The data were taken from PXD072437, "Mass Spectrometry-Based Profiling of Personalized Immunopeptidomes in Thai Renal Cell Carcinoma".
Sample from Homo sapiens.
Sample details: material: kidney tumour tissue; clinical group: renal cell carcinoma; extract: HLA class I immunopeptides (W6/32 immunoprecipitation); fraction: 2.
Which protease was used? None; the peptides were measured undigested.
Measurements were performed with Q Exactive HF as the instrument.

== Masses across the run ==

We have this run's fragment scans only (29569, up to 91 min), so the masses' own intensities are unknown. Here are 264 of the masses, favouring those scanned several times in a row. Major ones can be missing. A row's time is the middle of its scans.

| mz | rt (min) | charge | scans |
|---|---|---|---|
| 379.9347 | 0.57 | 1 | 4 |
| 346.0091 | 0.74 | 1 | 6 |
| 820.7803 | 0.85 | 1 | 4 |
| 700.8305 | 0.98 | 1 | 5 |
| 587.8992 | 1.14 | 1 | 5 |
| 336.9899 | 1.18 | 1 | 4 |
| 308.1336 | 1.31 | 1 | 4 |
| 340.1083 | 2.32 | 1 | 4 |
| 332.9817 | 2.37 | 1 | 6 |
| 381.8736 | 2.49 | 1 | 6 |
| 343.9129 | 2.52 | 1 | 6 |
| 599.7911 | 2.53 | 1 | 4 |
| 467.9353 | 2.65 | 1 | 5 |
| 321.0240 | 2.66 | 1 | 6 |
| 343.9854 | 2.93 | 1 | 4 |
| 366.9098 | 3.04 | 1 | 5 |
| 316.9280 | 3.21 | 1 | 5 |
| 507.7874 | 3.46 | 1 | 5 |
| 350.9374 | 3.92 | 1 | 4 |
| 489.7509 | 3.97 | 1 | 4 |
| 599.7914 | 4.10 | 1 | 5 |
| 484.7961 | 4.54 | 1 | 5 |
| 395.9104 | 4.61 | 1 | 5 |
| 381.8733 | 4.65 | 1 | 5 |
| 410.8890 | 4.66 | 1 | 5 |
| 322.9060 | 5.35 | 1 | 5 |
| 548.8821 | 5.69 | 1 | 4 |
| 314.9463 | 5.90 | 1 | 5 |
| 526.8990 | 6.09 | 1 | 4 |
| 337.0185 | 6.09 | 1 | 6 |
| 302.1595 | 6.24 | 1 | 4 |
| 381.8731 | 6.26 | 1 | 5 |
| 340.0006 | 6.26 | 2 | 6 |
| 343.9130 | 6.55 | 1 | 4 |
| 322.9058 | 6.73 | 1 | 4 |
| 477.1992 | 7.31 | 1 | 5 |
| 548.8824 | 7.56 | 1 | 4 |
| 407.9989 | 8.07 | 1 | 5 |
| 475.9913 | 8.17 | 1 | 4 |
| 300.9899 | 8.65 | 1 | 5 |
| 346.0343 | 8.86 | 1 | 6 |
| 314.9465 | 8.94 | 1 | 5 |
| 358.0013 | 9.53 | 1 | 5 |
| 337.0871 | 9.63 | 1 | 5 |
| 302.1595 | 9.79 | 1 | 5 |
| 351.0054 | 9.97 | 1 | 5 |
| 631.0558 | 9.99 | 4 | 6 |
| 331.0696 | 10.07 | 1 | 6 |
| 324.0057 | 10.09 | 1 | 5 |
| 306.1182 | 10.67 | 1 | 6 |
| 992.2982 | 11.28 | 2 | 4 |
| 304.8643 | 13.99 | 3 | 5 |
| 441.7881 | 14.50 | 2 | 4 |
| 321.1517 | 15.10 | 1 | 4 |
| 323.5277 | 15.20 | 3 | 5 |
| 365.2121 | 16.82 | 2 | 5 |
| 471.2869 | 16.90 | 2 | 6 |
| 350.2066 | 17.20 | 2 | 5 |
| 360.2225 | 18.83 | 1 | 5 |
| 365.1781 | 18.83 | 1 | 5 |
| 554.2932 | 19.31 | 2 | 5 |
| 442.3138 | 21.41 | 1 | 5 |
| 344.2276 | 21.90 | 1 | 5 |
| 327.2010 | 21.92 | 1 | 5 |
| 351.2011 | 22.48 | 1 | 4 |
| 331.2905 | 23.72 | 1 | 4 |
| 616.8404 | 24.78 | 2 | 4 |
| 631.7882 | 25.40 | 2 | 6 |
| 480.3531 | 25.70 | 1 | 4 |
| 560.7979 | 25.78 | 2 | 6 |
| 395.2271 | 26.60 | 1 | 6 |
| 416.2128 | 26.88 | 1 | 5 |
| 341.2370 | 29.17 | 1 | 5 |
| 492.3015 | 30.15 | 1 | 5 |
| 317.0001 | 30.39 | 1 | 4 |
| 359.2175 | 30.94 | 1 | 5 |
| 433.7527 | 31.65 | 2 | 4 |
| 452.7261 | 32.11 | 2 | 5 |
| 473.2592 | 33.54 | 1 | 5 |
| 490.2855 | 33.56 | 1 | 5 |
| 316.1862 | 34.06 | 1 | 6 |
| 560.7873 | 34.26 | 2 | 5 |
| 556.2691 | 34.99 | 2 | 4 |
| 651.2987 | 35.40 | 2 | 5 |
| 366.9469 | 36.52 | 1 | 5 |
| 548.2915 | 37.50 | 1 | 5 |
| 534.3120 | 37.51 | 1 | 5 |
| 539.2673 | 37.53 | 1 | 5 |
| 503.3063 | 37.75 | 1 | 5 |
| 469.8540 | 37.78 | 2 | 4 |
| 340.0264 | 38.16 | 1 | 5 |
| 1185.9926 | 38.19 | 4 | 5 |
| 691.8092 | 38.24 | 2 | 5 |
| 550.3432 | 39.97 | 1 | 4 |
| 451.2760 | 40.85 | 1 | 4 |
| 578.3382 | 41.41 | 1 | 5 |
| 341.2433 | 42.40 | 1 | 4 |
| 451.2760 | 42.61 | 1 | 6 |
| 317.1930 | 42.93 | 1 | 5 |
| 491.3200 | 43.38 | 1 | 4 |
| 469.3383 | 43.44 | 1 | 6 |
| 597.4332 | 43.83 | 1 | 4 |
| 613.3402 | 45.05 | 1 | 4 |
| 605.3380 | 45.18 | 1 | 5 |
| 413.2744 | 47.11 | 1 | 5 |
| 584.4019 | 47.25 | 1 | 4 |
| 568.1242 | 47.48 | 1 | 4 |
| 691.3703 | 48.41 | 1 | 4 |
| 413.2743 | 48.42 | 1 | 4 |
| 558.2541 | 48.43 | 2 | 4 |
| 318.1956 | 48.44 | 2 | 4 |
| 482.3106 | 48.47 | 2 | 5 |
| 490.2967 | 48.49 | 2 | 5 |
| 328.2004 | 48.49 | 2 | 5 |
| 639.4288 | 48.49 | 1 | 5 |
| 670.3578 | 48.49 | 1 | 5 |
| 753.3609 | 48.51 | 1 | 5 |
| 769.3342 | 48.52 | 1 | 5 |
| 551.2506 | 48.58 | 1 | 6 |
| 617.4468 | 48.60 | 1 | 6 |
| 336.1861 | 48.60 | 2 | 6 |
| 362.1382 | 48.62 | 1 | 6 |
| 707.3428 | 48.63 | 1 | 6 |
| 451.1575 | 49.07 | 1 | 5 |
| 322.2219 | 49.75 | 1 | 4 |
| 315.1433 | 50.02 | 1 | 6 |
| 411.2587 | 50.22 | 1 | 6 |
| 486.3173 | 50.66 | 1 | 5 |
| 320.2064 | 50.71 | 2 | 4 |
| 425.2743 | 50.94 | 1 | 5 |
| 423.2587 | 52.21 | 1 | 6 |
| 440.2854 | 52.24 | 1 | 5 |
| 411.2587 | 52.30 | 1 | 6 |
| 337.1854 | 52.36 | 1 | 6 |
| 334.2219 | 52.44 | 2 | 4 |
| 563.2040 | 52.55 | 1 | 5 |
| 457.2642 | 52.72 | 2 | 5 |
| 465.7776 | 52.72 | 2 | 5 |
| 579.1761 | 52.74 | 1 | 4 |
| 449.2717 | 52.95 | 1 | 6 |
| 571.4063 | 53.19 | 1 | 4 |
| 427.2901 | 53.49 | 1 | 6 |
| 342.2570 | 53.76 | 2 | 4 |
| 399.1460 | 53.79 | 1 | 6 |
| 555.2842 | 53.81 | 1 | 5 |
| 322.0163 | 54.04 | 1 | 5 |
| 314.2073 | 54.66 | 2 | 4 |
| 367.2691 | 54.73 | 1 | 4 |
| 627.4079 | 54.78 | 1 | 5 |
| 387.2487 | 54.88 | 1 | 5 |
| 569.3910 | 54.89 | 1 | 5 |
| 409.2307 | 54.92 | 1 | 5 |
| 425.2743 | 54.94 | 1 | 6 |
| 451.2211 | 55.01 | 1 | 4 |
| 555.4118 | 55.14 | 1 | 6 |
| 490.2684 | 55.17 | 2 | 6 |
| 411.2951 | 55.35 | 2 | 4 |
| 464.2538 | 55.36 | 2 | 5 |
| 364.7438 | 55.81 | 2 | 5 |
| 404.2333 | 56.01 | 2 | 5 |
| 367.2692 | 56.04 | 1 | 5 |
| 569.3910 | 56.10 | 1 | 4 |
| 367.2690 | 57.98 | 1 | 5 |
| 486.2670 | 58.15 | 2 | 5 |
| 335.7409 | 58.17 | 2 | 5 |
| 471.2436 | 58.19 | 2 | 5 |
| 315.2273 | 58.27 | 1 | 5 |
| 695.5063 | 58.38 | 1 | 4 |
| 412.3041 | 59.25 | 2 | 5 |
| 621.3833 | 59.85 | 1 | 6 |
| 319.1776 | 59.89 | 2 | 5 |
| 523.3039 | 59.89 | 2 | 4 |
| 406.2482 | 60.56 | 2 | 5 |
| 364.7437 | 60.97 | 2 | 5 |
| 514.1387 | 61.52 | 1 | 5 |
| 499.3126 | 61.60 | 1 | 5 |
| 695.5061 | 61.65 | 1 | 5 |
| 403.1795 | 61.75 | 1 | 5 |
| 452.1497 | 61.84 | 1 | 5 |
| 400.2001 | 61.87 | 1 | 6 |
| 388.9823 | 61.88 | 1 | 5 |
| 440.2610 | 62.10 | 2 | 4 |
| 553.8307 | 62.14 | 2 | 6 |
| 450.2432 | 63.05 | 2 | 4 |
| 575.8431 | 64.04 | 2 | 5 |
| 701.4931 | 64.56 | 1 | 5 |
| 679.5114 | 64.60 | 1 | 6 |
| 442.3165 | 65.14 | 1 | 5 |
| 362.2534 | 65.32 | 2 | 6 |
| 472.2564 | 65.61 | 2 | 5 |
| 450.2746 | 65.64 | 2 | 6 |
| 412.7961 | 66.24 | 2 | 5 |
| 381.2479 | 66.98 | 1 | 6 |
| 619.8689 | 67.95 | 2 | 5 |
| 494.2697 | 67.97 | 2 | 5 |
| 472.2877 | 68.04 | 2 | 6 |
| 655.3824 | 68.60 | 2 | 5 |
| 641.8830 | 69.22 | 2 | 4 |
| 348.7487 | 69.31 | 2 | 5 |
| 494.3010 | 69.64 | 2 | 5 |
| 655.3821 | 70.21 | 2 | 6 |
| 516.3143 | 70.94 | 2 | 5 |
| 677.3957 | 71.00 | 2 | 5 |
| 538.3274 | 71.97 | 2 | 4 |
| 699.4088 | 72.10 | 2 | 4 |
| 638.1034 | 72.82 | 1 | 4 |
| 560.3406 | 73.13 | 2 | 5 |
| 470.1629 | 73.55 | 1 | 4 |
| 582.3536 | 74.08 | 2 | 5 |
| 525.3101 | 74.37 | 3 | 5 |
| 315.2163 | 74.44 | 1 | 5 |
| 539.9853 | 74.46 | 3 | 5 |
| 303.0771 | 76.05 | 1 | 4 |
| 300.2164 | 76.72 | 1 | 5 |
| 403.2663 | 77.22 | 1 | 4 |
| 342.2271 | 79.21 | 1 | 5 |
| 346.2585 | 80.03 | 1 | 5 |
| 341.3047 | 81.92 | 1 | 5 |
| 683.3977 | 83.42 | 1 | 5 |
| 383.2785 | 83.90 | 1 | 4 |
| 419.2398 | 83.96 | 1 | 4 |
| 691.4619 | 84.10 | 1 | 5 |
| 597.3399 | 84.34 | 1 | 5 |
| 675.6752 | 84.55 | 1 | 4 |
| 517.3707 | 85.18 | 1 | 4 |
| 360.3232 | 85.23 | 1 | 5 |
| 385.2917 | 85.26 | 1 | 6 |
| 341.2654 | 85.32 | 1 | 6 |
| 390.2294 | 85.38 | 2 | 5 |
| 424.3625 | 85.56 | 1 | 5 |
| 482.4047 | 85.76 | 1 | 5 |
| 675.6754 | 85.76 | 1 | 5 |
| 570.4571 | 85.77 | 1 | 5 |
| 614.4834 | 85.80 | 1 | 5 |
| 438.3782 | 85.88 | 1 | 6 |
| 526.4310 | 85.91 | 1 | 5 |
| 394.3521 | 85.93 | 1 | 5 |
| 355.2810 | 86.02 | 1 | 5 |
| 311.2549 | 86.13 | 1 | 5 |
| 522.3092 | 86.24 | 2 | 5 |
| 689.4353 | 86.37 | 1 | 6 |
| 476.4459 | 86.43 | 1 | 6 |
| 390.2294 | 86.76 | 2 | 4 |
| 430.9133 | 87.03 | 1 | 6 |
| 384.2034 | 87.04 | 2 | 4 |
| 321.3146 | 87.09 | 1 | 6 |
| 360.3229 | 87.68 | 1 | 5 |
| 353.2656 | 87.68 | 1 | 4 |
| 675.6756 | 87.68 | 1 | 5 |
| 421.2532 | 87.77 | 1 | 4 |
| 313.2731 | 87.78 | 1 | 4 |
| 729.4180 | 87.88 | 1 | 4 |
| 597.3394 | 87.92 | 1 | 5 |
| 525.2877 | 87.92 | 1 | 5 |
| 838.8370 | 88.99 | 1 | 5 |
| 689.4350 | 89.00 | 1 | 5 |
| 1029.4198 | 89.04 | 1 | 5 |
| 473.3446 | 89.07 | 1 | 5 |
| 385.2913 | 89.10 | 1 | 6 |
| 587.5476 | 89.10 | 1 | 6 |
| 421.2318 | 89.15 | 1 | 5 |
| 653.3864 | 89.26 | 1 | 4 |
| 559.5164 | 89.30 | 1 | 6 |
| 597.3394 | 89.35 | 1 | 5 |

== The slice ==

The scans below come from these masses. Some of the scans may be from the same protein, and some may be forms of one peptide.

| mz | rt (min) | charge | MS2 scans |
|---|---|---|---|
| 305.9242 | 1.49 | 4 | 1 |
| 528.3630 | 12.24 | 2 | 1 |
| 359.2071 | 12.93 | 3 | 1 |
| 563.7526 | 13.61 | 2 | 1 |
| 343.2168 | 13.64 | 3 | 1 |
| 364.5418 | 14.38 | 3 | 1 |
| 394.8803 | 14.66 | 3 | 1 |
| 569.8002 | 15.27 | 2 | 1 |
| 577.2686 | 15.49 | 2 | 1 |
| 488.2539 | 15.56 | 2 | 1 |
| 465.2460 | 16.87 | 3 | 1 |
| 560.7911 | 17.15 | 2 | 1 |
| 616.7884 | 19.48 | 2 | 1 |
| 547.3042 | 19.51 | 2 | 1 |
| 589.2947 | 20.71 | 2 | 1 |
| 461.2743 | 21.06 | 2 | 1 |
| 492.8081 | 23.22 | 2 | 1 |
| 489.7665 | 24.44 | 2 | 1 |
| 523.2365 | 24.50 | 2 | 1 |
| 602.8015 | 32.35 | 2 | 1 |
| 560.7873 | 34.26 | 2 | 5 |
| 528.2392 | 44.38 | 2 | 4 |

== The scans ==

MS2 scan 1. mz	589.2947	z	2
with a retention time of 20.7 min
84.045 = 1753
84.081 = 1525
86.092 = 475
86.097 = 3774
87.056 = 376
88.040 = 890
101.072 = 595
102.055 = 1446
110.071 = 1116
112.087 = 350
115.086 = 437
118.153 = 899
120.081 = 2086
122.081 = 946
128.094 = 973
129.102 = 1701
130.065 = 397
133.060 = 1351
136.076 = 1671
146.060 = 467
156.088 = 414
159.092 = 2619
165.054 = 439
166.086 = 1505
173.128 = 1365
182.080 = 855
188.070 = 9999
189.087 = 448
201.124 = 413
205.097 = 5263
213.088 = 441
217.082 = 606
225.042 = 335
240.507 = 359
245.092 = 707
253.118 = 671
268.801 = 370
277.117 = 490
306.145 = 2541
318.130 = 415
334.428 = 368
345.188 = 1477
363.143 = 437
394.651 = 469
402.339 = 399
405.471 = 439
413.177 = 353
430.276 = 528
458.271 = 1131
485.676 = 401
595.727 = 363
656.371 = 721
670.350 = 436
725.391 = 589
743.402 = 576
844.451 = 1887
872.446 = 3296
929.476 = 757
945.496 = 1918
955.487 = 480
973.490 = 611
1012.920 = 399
Suggested sequence: STRLPTSETW (0.99)
From: Mucin-3A (MUC3A, Q02505) (or a close relative)
Fragment annotation:
205.097: y1
86.097: imm. L/I
872.446: b8
159.092: imm. W
306.145: y2
945.496: a9
844.451: a8
84.045: imm. E-H2O
345.188: b3
102.055: imm. E
458.271: b4
656.371: b6
973.490: b9
725.391: b7-H2O
743.402: b7
430.276: a4
955.487: b9-H2O
189.087: b2
318.130: internal TSE
112.087: imm. R-NH3

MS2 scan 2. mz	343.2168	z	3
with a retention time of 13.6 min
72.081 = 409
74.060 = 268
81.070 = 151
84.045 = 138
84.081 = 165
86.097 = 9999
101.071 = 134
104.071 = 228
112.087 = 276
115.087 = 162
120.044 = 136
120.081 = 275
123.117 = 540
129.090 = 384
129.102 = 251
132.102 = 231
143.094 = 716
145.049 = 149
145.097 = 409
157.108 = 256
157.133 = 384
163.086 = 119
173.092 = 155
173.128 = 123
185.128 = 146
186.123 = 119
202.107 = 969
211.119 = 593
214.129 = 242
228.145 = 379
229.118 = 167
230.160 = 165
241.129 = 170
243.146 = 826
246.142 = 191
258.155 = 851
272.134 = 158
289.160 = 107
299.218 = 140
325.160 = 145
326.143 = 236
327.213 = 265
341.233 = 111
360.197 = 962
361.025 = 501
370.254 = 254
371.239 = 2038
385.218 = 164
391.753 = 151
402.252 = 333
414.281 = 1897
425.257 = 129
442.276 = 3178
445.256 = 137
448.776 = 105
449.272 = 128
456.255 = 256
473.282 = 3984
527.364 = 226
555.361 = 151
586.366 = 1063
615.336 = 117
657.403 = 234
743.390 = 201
Suggested sequence: RTLAIARNL (0.99)
From: Perilipin-2 (PLIN2, Q99541)
Fragment annotation:
86.097: imm. L/I
473.282: y4
442.276: b4
371.239: b3
414.281: a4
586.366: y5
258.155: b2
157.133: internal LA-CO
228.145: internal AR
112.087: imm. R-NH3
74.060: imm. T
456.255: y4-NH3
657.403: y6
132.102: y1
527.364: a5
246.142: y2
241.129: b2-NH3
229.118: y2-NH3
230.160: a2
385.218: y3-NH3
391.753: b7^2
555.361: b5
185.128: internal LA
186.123: b3^2
448.776: b8^2

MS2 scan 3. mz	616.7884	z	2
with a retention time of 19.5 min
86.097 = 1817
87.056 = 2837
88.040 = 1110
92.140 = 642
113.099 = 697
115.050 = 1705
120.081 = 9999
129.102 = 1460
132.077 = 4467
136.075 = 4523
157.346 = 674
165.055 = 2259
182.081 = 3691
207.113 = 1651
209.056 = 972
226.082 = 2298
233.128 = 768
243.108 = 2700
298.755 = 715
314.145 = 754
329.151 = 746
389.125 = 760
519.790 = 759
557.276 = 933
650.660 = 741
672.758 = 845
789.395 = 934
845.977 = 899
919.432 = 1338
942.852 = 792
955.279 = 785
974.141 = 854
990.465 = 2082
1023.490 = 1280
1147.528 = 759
Suggested sequence: NQASRPYSFY (0.99)
From: Coagulation factor VIII (F8, P00451)
Fragment annotation:
120.081: imm. F
136.075: imm. Y
182.081: y1
87.056: a1
243.108: b2
226.082: b2-NH3
990.465: y8
919.432: y7
557.276: b5
314.145: b3
329.151: y2

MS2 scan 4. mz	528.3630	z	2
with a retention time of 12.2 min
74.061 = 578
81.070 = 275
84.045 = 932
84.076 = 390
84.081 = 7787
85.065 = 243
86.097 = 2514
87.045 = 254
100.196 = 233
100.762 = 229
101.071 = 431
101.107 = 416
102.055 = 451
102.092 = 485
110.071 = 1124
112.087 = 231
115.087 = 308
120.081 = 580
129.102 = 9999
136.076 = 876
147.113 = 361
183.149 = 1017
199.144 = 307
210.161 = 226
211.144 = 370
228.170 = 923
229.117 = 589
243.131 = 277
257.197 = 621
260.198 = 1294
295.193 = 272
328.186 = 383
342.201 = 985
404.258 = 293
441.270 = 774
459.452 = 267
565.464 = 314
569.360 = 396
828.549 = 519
Suggested sequence: KVLLDVKLK (0.70); or KVVEIVKKL (0.25)
Different peptides fit this precursor.
From: Deoxynucleoside triphosphate triphosphohydrolase SAMHD1 (SAMHD1, Q9Y3Z3), if the peptide is right
Fragment annotation (first sequence):
129.102: y1-H2O
84.081: imm. K-NH3
86.097: imm. L/I
260.198: y2
228.170: b2
828.549: y7
101.107: a1
569.360: b5
211.144: b2-NH3
147.113: y1
210.161: b2-H2O

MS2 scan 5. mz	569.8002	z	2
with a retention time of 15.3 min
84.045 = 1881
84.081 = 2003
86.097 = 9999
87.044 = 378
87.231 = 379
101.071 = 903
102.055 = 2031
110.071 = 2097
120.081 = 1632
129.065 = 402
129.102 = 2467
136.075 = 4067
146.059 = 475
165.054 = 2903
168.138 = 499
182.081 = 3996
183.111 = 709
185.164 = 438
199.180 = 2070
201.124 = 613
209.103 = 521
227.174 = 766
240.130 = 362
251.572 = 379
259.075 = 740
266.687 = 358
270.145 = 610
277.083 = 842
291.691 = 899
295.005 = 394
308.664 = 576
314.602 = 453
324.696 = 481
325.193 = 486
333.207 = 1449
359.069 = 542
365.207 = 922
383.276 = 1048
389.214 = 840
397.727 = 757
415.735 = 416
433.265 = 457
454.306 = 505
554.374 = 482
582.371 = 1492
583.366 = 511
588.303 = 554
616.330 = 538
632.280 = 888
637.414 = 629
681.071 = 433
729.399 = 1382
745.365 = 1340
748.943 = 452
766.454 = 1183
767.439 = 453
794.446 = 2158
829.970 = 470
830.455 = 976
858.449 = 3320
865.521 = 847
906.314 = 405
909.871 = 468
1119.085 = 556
Suggested sequence: ILRAQM[+15.9949]EVY (0.99)
From: Optineurin (OPTN, Q96CV9)
Fragment annotation:
86.097: imm. L/I
136.075: imm. Y
182.081: y1
858.449: b7
794.446: b7-CH4SO
199.180: a2
102.055: imm. E
84.045: imm. E-H2O
582.371: b5
729.399: b6
383.276: b3
830.455: a7
365.207: b6^2
101.071: imm. Q
291.691: b5^2
277.083: internal M[+15.9949]E
227.174: b2
259.075: internal M[+15.9949]E-H2O
554.374: a5

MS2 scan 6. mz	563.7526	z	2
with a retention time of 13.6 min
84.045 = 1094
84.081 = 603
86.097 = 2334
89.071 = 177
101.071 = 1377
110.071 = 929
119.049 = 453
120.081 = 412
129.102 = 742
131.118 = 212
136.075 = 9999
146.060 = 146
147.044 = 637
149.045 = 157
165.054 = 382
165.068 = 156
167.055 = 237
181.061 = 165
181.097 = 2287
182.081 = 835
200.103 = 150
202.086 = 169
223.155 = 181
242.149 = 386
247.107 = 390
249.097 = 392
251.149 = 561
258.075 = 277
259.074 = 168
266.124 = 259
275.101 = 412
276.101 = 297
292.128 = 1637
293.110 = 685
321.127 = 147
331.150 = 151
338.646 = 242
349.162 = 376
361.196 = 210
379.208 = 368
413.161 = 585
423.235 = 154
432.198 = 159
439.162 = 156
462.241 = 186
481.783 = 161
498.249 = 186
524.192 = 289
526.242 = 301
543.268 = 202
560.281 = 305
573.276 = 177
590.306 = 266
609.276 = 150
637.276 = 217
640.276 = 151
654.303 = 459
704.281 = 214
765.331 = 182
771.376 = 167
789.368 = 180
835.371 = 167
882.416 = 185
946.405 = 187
Suggested sequence: YQM[+15.9949]QHLQY (0.99)
From: GRB10-interacting GYF protein 2 (GIGYF2, Q6Y7W6)
Fragment annotation:
136.075: imm. Y
86.097: imm. L/I
292.128: b2
101.071: imm. Q
84.045: imm. Q-NH3
110.071: imm. H
182.081: y1
293.110: y2-NH3
413.161: internal M[+15.9949]QH
251.149: internal HL
275.101: b2-NH3
242.149: internal LQ
379.208: internal QHL
560.281: y4
526.242: internal M[+15.9949]QHL
276.101: internal QM[+15.9949]
266.124: internal QH
704.281: b5
946.405: y7-NH3
223.155: internal HL-CO
835.371: y6
771.376: y6-CH4SO
439.162: b3

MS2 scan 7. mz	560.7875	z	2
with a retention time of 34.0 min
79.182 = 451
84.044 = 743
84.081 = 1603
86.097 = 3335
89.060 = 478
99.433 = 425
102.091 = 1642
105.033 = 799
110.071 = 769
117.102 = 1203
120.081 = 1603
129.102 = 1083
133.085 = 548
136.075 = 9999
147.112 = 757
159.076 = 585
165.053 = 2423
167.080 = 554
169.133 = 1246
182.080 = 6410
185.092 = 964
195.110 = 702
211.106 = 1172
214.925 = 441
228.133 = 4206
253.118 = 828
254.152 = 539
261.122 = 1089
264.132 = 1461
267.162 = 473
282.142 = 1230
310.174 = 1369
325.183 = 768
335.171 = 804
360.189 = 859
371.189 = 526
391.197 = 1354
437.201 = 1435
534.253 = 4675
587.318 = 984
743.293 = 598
Suggested sequence: VQYPVPPSAY (0.99)
From: Pepsin A-4 (PGA4, P0DJD7) (or a close relative)
Fragment annotation:
136.075: imm. Y
182.080: y1
534.253: y5
228.133: b2
264.132: internal PPS-H2O
437.201: y4
391.197: b3
282.142: internal PPS
211.106: b2-NH3
261.122: internal YP
587.318: b5
185.092: internal PS
360.189: internal YPV
253.118: y2
84.044: imm. Q-NH3
195.110: internal PP
159.076: internal SA
167.080: internal PS-H2O

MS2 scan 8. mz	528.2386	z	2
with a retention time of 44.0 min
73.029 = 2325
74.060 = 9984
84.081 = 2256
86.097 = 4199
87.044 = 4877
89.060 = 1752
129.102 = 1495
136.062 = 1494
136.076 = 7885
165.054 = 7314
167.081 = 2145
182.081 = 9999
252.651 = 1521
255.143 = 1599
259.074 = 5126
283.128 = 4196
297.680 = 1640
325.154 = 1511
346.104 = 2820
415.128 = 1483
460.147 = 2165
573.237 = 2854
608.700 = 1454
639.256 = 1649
Suggested sequence: [-17.0265]-QM[+15.9949]SNITVTY (0.99)
From: Small nuclear ribonucleoprotein Sm D3 (SNRPD3, P62318)
Fragment annotation:
182.081: y1
74.060: imm. T
136.076: imm. Y
259.074: b2
86.097: imm. L/I
283.128: y2
573.237: b5
346.104: b3
460.147: b4

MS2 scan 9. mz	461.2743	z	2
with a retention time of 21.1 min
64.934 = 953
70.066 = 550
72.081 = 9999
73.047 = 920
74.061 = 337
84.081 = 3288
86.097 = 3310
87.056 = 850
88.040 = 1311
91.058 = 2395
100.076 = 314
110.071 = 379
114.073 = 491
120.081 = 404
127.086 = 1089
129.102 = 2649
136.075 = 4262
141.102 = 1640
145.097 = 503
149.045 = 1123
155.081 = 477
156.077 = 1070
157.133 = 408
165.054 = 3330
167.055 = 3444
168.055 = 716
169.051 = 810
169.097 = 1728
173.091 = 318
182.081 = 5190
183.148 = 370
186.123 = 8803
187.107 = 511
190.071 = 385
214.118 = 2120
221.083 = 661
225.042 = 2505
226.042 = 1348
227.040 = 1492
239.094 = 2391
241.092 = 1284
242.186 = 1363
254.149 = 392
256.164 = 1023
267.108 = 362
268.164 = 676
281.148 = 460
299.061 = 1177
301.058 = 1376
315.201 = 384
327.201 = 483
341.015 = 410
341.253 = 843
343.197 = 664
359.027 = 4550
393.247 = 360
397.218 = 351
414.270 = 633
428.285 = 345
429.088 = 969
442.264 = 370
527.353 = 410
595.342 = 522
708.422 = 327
Suggested sequence: NVIKVSVY (0.85)
From: COP9 signalosome complex subunit 1 (GPS1, Q13098)
Fragment annotation:
72.081: imm. V
186.123: a2
182.081: y1
136.075: imm. Y
86.097: imm. L/I
84.081: imm. K-NH3
214.118: b2
87.056: a1
341.253: internal VIK
414.270: internal KVSV
595.342: y5
327.201: b3
281.148: y2
315.201: internal KVS
428.285: internal IKVS
708.422: y6

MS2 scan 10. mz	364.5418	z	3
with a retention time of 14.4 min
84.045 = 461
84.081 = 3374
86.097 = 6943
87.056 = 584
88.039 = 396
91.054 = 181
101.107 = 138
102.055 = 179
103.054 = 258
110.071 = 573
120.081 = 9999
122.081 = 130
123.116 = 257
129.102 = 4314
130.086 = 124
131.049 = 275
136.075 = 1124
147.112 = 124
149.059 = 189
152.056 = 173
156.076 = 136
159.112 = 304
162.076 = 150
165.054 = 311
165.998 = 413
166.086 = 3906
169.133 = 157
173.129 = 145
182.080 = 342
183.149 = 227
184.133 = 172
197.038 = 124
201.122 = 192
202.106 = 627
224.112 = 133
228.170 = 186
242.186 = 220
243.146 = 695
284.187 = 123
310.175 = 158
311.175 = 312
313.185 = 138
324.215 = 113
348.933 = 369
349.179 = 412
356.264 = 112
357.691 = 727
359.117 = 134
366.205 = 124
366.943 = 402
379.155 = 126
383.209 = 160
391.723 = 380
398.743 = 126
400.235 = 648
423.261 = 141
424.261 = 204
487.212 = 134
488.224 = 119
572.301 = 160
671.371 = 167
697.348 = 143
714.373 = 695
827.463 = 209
Suggested sequence: KVKENDIVF (0.98)
From: tRNA (guanine(10)-N(2))-methyltransferase TRMT11 (TRMT11, Q7Z4G4)
Fragment annotation:
120.081: imm. F
86.097: imm. L/I
166.086: y1
84.081: imm. K-NH3
357.691: b6^2
714.373: b6
87.056: imm. N
84.045: imm. E-H2O
349.179: b6-NH3^2
88.039: imm. D
827.463: b7
228.170: b2
102.055: imm. E
697.348: b6-NH3
101.107: a1
359.117: internal END
487.212: internal KEND
356.264: b3

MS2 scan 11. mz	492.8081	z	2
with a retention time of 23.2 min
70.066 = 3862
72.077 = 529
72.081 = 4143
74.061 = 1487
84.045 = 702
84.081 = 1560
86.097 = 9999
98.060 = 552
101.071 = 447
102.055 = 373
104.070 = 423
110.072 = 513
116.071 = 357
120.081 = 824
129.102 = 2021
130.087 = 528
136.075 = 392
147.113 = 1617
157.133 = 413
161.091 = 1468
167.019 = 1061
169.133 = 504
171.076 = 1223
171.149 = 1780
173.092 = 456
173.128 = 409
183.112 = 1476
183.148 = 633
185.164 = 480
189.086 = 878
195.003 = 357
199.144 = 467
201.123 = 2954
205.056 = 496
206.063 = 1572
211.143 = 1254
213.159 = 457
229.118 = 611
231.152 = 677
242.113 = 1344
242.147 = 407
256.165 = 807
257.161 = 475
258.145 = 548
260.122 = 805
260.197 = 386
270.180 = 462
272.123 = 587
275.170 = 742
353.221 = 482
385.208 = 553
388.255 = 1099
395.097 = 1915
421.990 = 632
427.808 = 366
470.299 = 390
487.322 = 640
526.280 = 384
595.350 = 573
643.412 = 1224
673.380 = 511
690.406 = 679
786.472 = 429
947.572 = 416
Suggested sequence: TSPVLVQLK (0.95)
From: Death domain-containing protein 1 (DTHD1, Q6ZMT9)
Fragment annotation:
86.097: imm. L/I
72.081: imm. V
70.066: imm. P
129.102: y1-H2O
147.113: y1
84.081: imm. K-NH3
74.061: a1
161.091: a2
171.076: b2-H2O
388.255: y3
189.086: b2
84.045: imm. Q-NH3
487.322: y4
385.208: b4
258.145: a3
130.087: y1-NH3
185.164: internal VL-CO
213.159: internal VL
101.071: imm. Q
242.147: internal QL
470.299: y4-NH3
260.197: y2

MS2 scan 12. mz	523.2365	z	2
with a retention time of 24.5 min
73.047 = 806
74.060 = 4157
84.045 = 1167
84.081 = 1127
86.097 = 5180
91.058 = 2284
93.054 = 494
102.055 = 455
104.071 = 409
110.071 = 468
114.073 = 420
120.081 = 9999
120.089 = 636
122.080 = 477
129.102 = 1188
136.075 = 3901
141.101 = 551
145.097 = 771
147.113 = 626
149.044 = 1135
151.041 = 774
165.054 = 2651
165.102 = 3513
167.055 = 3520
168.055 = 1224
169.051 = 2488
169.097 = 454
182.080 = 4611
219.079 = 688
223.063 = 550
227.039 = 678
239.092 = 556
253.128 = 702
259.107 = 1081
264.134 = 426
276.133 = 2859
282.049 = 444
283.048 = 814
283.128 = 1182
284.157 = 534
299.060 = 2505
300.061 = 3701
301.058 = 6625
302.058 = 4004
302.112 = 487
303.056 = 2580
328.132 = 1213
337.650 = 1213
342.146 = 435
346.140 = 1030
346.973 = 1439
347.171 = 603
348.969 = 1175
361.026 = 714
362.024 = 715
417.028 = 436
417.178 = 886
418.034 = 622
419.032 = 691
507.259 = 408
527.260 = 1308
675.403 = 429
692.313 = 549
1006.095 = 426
Suggested sequence: FQAPTM[+15.9949]ATY (0.99)
From: SUN domain-containing protein 2 (SUN2, Q9UH99)
Fragment annotation:
120.081: imm. F
182.080: y1
74.060: imm. T
136.075: imm. Y
276.133: b2
527.260: b5-H2O
328.132: internal PTM[+15.9949]-H2O
283.128: y2
84.045: imm. Q-NH3
259.107: b2-NH3
346.140: internal PTM[+15.9949]
417.178: internal APTM[+15.9949]
347.171: b3

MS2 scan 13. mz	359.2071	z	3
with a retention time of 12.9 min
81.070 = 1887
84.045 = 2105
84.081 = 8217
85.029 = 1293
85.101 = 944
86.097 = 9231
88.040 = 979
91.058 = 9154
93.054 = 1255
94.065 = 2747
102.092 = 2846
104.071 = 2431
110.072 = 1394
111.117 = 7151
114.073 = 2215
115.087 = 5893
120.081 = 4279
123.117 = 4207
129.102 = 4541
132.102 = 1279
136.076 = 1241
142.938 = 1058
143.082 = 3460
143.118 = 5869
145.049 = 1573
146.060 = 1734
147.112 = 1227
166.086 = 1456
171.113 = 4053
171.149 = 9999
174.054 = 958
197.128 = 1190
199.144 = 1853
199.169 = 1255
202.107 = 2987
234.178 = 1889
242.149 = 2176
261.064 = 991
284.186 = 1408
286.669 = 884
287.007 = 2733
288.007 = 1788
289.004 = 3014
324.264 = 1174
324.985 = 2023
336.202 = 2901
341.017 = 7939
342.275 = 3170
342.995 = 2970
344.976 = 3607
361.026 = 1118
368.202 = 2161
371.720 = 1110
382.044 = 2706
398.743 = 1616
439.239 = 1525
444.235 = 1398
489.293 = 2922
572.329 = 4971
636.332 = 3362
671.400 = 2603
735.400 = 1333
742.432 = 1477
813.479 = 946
Suggested sequence: VVAAVM[+15.9949]WRK (0.90)
From: Putative HLA class I histocompatibility antigen, alpha chain H (HLA-H, P01893) (or a close relative)
Fragment annotation:
171.149: a2
84.081: imm. K-NH3
572.329: y4-CH4SO
129.102: y1-H2O
636.332: y4
489.293: y3
336.202: y5-CH4SO^2
671.400: y5-CH4SO
368.202: y5^2
199.144: b2
439.239: y7^2
742.432: y6-CH4SO
735.400: y5
147.112: y1

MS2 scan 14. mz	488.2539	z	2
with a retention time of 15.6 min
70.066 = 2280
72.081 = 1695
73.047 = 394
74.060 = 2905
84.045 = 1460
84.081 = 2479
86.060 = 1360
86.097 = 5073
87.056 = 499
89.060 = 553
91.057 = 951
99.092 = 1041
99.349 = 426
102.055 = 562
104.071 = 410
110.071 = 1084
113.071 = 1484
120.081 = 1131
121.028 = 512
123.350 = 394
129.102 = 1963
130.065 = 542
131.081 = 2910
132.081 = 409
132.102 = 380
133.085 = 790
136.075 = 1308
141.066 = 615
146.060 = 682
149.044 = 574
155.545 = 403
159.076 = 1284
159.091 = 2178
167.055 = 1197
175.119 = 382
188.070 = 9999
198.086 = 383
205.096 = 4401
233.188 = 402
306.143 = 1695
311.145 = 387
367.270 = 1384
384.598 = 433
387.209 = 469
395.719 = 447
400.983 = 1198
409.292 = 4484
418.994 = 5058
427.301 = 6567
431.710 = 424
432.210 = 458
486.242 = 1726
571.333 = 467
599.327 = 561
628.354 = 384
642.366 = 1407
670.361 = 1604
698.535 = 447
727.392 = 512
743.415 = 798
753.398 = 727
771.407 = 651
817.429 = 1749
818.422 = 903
Suggested sequence: GTGNRIATW (0.99)
From: Prolyl 4-hydroxylase subunit alpha-1 (P4HA1, P13674)
Fragment annotation:
86.097: imm. L/I
205.096: y1
131.081: a2
74.060: imm. T
159.091: imm. W
817.429: y7
486.242: b5
306.143: y2
670.361: b7
642.366: a7
159.076: b2
743.415: a8
753.398: b8-H2O
771.407: b8
141.066: b2-H2O
599.327: b6
87.056: imm. N
571.333: a6
628.354: y5-H2O
198.086: b3-H2O

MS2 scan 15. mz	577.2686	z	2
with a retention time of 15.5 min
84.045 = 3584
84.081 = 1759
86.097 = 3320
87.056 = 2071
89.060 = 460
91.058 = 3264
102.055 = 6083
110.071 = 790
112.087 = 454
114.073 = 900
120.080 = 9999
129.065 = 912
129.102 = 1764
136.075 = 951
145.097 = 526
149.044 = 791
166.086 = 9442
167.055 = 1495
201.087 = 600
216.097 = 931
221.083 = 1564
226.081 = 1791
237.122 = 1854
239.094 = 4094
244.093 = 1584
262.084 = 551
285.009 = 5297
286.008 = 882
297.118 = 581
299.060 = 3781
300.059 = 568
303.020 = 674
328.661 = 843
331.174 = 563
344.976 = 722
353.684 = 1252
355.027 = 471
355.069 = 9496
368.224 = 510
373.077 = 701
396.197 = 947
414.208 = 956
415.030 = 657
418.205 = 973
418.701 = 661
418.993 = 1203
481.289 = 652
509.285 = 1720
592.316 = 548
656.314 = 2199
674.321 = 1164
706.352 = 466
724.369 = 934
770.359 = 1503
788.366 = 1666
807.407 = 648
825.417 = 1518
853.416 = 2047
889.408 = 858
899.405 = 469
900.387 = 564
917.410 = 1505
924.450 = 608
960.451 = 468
Suggested sequence: EQRLM[+15.9949]NEAF (0.99)
From: Archaemetzincin-2 (AMZ2, Q86W34)
Fragment annotation:
120.080: imm. F
166.086: y1
102.055: a1
84.045: imm. E-H2O
86.097: imm. L/I
656.314: b5-H2O
87.056: imm. N
853.416: b7-CH4SO
237.122: y2
509.285: b4-H2O
788.366: b6
917.410: b7
770.359: b6-H2O
674.321: b5
414.208: b3
396.197: b3-H2O
724.369: b6-CH4SO
328.661: b5-H2O^2
924.450: b8-CH4SO
900.387: b7-NH3
899.405: b7-H2O
112.087: imm. R-NH3

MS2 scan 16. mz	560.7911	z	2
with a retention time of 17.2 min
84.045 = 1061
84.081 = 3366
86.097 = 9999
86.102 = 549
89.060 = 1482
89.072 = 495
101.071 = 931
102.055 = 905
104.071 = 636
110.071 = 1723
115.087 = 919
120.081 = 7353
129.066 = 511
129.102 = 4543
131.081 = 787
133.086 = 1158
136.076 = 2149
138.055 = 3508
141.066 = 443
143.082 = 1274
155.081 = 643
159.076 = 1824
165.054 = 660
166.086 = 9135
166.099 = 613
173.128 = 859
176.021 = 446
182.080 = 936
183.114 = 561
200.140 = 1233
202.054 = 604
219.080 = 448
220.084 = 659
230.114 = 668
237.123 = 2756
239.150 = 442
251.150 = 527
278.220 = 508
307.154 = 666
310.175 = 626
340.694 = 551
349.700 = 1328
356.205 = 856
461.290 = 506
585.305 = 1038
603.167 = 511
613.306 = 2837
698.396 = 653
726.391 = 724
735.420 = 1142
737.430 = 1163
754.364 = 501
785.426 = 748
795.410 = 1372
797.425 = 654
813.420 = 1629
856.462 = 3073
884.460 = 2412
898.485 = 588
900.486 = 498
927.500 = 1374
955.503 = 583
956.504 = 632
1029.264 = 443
Suggested sequence: AQRQEISAAF (0.99)
From: Annexin A5 (ANXA5, P08758)
Fragment annotation:
86.097: imm. L/I
166.086: y1
120.081: imm. F
856.462: a8
613.306: b5
237.123: y2
884.460: b8
159.076: internal SA
813.420: b7
927.500: a9
795.410: b7-H2O
143.082: internal AA
84.045: imm. E-H2O
101.071: imm. Q
115.087: internal AA-CO
102.055: imm. E
356.205: b3
131.081: internal SA-CO
785.426: a7
726.391: b6
230.114: internal SAA
307.154: b5^2
698.396: a6
956.504: b9 M+1
955.503: b9
141.066: internal SA-H2O

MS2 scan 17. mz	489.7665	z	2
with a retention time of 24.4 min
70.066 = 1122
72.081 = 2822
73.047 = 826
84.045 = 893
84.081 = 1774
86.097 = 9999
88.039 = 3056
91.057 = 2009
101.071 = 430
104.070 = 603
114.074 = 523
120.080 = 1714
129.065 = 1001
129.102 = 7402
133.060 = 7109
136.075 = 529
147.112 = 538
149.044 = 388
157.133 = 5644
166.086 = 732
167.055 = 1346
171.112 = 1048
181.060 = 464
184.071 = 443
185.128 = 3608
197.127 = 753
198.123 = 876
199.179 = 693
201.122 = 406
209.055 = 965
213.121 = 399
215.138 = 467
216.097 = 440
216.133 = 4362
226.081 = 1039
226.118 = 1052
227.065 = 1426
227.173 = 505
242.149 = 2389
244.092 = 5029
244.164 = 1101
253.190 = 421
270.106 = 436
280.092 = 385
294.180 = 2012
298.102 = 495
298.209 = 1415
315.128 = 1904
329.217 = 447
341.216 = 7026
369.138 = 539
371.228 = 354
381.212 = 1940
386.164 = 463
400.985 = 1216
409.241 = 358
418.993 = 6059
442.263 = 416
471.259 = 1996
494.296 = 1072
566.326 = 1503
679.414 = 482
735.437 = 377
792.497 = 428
Suggested sequence: DQAAVISKF (0.99)
From: COMM domain-containing protein 1 (COMMD1, Q8N668)
Fragment annotation:
86.097: imm. L/I
244.092: b2
88.039: a1
72.081: imm. V
242.149: internal AAV
294.180: y2
381.212: y3
315.128: b3
84.081: imm. K-NH3
120.080: imm. F
227.065: b2-NH3
494.296: y4
226.081: b2-H2O
84.045: imm. Q-NH3
166.086: y1
369.138: b4-NH3
298.102: b3-NH3
386.164: b4
329.217: internal ISK
216.097: a2
101.071: imm. Q
735.437: y7
371.228: internal AVIS

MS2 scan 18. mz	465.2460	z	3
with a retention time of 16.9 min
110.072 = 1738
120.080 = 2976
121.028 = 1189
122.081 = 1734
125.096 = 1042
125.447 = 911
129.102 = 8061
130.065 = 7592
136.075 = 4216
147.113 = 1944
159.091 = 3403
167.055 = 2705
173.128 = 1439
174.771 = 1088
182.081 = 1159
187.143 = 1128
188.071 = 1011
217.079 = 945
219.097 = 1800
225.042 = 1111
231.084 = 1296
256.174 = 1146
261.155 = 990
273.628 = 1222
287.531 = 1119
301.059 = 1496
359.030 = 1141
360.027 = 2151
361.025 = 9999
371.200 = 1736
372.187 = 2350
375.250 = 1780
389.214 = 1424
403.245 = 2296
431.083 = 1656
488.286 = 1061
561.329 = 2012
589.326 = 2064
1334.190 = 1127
Suggested sequence: RVFWTDTVQNK (0.99)
From: Low-density lipoprotein receptor-related protein 2 (LRP2, P98164)
Fragment annotation:
129.102: y1-H2O
159.091: imm. W
120.080: b2-NH3^2
372.187: y3-NH3
403.245: b3
589.326: b4
561.329: a4
147.113: y1
375.250: a3
389.214: y3
256.174: b2
488.286: y4
261.155: y2

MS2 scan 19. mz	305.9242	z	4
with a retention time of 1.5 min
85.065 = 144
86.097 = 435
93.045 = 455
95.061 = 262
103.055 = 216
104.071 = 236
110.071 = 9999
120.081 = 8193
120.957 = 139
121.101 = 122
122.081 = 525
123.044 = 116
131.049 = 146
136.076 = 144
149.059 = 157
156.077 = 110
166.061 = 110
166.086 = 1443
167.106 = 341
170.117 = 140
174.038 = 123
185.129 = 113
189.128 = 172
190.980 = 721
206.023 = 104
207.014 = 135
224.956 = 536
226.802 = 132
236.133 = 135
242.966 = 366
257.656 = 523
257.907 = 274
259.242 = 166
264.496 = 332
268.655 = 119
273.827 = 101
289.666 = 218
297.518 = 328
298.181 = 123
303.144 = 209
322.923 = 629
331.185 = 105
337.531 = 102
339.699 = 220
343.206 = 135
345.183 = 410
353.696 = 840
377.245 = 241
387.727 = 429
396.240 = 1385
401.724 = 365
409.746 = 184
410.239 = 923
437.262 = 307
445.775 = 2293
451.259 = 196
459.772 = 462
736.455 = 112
Suggested sequence: HQRRQLVHF (0.95)
From: Opioid growth factor receptor (OGFR, Q9NZT2)
Fragment annotation:
110.071: imm. H
120.081: imm. F
166.086: y1
410.239: b6^2
353.696: b5^2
459.772: b7^2
86.097: imm. L/I
345.183: b5-NH3^2
401.724: b6-NH3^2
289.666: b4^2
303.144: y2
451.259: b7-NH3^2
236.133: b5^3
273.827: b6^3

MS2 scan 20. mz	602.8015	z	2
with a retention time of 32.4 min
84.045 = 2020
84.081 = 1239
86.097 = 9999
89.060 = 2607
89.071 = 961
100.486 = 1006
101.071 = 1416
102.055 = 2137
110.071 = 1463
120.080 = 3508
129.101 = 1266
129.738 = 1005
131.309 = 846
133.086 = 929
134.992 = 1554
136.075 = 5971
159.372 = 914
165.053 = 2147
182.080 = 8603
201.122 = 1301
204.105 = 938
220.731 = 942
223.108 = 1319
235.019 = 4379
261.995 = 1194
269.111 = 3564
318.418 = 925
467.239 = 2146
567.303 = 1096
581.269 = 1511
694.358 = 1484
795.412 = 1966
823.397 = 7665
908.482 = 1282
Suggested sequence: [-17.0265]-QQRANLEISY (0.95)
From: Nostrin (NOSTRIN, Q8IVI9)
Fragment annotation:
86.097: imm. L/I
182.080: y1
823.397: b7
136.075: imm. Y
269.111: y2
467.239: b4
102.055: imm. E
84.045: a1
581.269: b5
694.358: b6
101.071: imm. Q
201.122: internal IS

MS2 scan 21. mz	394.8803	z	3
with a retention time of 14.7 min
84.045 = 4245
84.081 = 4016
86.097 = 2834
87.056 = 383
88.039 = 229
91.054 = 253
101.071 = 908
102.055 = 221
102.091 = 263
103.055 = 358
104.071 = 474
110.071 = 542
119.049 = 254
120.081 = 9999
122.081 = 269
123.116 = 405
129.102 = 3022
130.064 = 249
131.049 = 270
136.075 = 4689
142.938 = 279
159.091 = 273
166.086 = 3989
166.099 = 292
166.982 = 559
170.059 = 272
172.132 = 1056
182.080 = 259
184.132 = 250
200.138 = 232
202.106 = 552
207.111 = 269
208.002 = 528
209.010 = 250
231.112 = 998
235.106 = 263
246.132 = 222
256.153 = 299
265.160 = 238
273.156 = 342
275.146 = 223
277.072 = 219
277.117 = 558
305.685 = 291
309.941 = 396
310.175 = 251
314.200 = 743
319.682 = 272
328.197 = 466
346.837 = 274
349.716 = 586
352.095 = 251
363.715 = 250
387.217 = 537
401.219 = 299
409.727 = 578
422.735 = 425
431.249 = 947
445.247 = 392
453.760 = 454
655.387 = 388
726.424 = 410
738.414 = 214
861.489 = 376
Suggested sequence: KQRELYAQF (0.95)
From: TBC1 domain family member 13 (TBC1D13, Q9NVG8)
Fragment annotation:
120.081: b2-H2O^2
136.075: imm. Y
84.045: imm. E-H2O
84.081: imm. K-NH3
166.086: y1
86.097: imm. L/I
101.071: imm. Q
409.727: b6^2
277.117: y2-NH3
328.197: b5^2
445.247: b7^2
655.387: b5
401.219: b6-NH3^2
319.682: b5-NH3^2
207.111: internal YA-CO
235.106: internal YA
102.055: imm. E

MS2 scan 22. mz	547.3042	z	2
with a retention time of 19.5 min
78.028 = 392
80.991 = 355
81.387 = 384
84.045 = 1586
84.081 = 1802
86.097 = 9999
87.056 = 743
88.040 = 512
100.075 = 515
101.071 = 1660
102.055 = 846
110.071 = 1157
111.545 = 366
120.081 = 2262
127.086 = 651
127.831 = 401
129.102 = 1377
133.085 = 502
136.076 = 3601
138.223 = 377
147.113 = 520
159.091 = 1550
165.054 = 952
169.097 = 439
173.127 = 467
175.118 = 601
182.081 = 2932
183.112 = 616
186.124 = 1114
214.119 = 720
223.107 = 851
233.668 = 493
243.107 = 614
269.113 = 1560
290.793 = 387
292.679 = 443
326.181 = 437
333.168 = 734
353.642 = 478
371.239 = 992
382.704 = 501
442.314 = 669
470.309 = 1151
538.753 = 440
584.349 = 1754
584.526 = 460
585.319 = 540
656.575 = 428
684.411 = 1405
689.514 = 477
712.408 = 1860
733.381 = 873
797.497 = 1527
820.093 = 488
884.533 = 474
Suggested sequence: RTIVNQISY (0.99)
From: Glutamine-dependent NAD(+) synthetase (NADSYN1, Q6IA69)
Fragment annotation:
86.097: imm. L/I
136.076: imm. Y
182.081: y1
712.408: b6
584.349: b5
101.071: imm. Q
84.045: imm. Q-NH3
269.113: y2
684.411: a6
470.309: b4
186.124: internal VN-CO
371.239: b3
87.056: imm. N
214.119: internal VN
442.314: a4
243.107: internal NQ
292.679: b5^2

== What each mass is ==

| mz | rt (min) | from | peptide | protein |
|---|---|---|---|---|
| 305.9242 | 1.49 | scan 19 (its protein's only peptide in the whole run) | HQRRQLVHF | OGFR (rests on one peptide) |
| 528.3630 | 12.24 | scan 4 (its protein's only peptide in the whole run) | KVLLDVKLK (uncertain) | SAMHD1, if the peptide is right (rests on one peptide) |
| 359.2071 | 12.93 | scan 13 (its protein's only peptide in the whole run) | VVAAVM[+15.9949]WRK | HLA-H (or a close relative) (rests on one peptide) |
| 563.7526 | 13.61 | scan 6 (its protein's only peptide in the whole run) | YQM[+15.9949]QHLQY | GIGYF2 (rests on one peptide) |
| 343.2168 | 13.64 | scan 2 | RTLAIARNL | PLIN2 |
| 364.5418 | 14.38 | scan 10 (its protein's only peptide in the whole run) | KVKENDIVF | TRMT11 (rests on one peptide) |
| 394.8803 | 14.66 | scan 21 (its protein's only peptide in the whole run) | KQRELYAQF | TBC1D13 (rests on one peptide) |
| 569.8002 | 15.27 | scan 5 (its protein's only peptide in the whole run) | ILRAQM[+15.9949]EVY | OPTN (rests on one peptide) |
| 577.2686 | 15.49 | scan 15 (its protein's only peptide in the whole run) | EQRLM[+15.9949]NEAF | AMZ2 (rests on one peptide) |
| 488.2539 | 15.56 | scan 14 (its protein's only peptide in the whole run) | GTGNRIATW | P4HA1 (rests on one peptide) |
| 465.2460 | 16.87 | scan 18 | RVFWTDTVQNK | LRP2 |
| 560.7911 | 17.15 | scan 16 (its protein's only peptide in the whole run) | AQRQEISAAF | ANXA5 (rests on one peptide) |
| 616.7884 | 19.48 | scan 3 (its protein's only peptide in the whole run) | NQASRPYSFY | F8 (rests on one peptide) |
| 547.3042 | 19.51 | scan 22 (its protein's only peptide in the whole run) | RTIVNQISY | NADSYN1 (rests on one peptide) |
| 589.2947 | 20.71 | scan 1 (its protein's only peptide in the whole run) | STRLPTSETW | MUC3A (or a close relative) (rests on one peptide) |
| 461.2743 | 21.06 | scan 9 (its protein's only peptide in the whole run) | NVIKVSVY | GPS1 (rests on one peptide) |
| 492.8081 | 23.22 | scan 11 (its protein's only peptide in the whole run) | TSPVLVQLK | DTHD1 (rests on one peptide) |
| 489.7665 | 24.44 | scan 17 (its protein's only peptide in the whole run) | DQAAVISKF | COMMD1 (rests on one peptide) |
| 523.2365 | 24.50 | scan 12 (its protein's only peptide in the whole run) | FQAPTM[+15.9949]ATY | SUN2 (rests on one peptide) |
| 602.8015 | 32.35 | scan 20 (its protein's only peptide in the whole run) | [-17.0265]-QQRANLEISY | NOSTRIN (rests on one peptide) |
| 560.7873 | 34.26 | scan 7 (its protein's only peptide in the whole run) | VQYPVPPSAY | PGA4 (or a close relative) (rests on one peptide) |
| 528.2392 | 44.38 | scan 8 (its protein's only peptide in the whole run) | [-17.0265]-QM[+15.9949]SNITVTY | SNRPD3 (rests on one peptide) |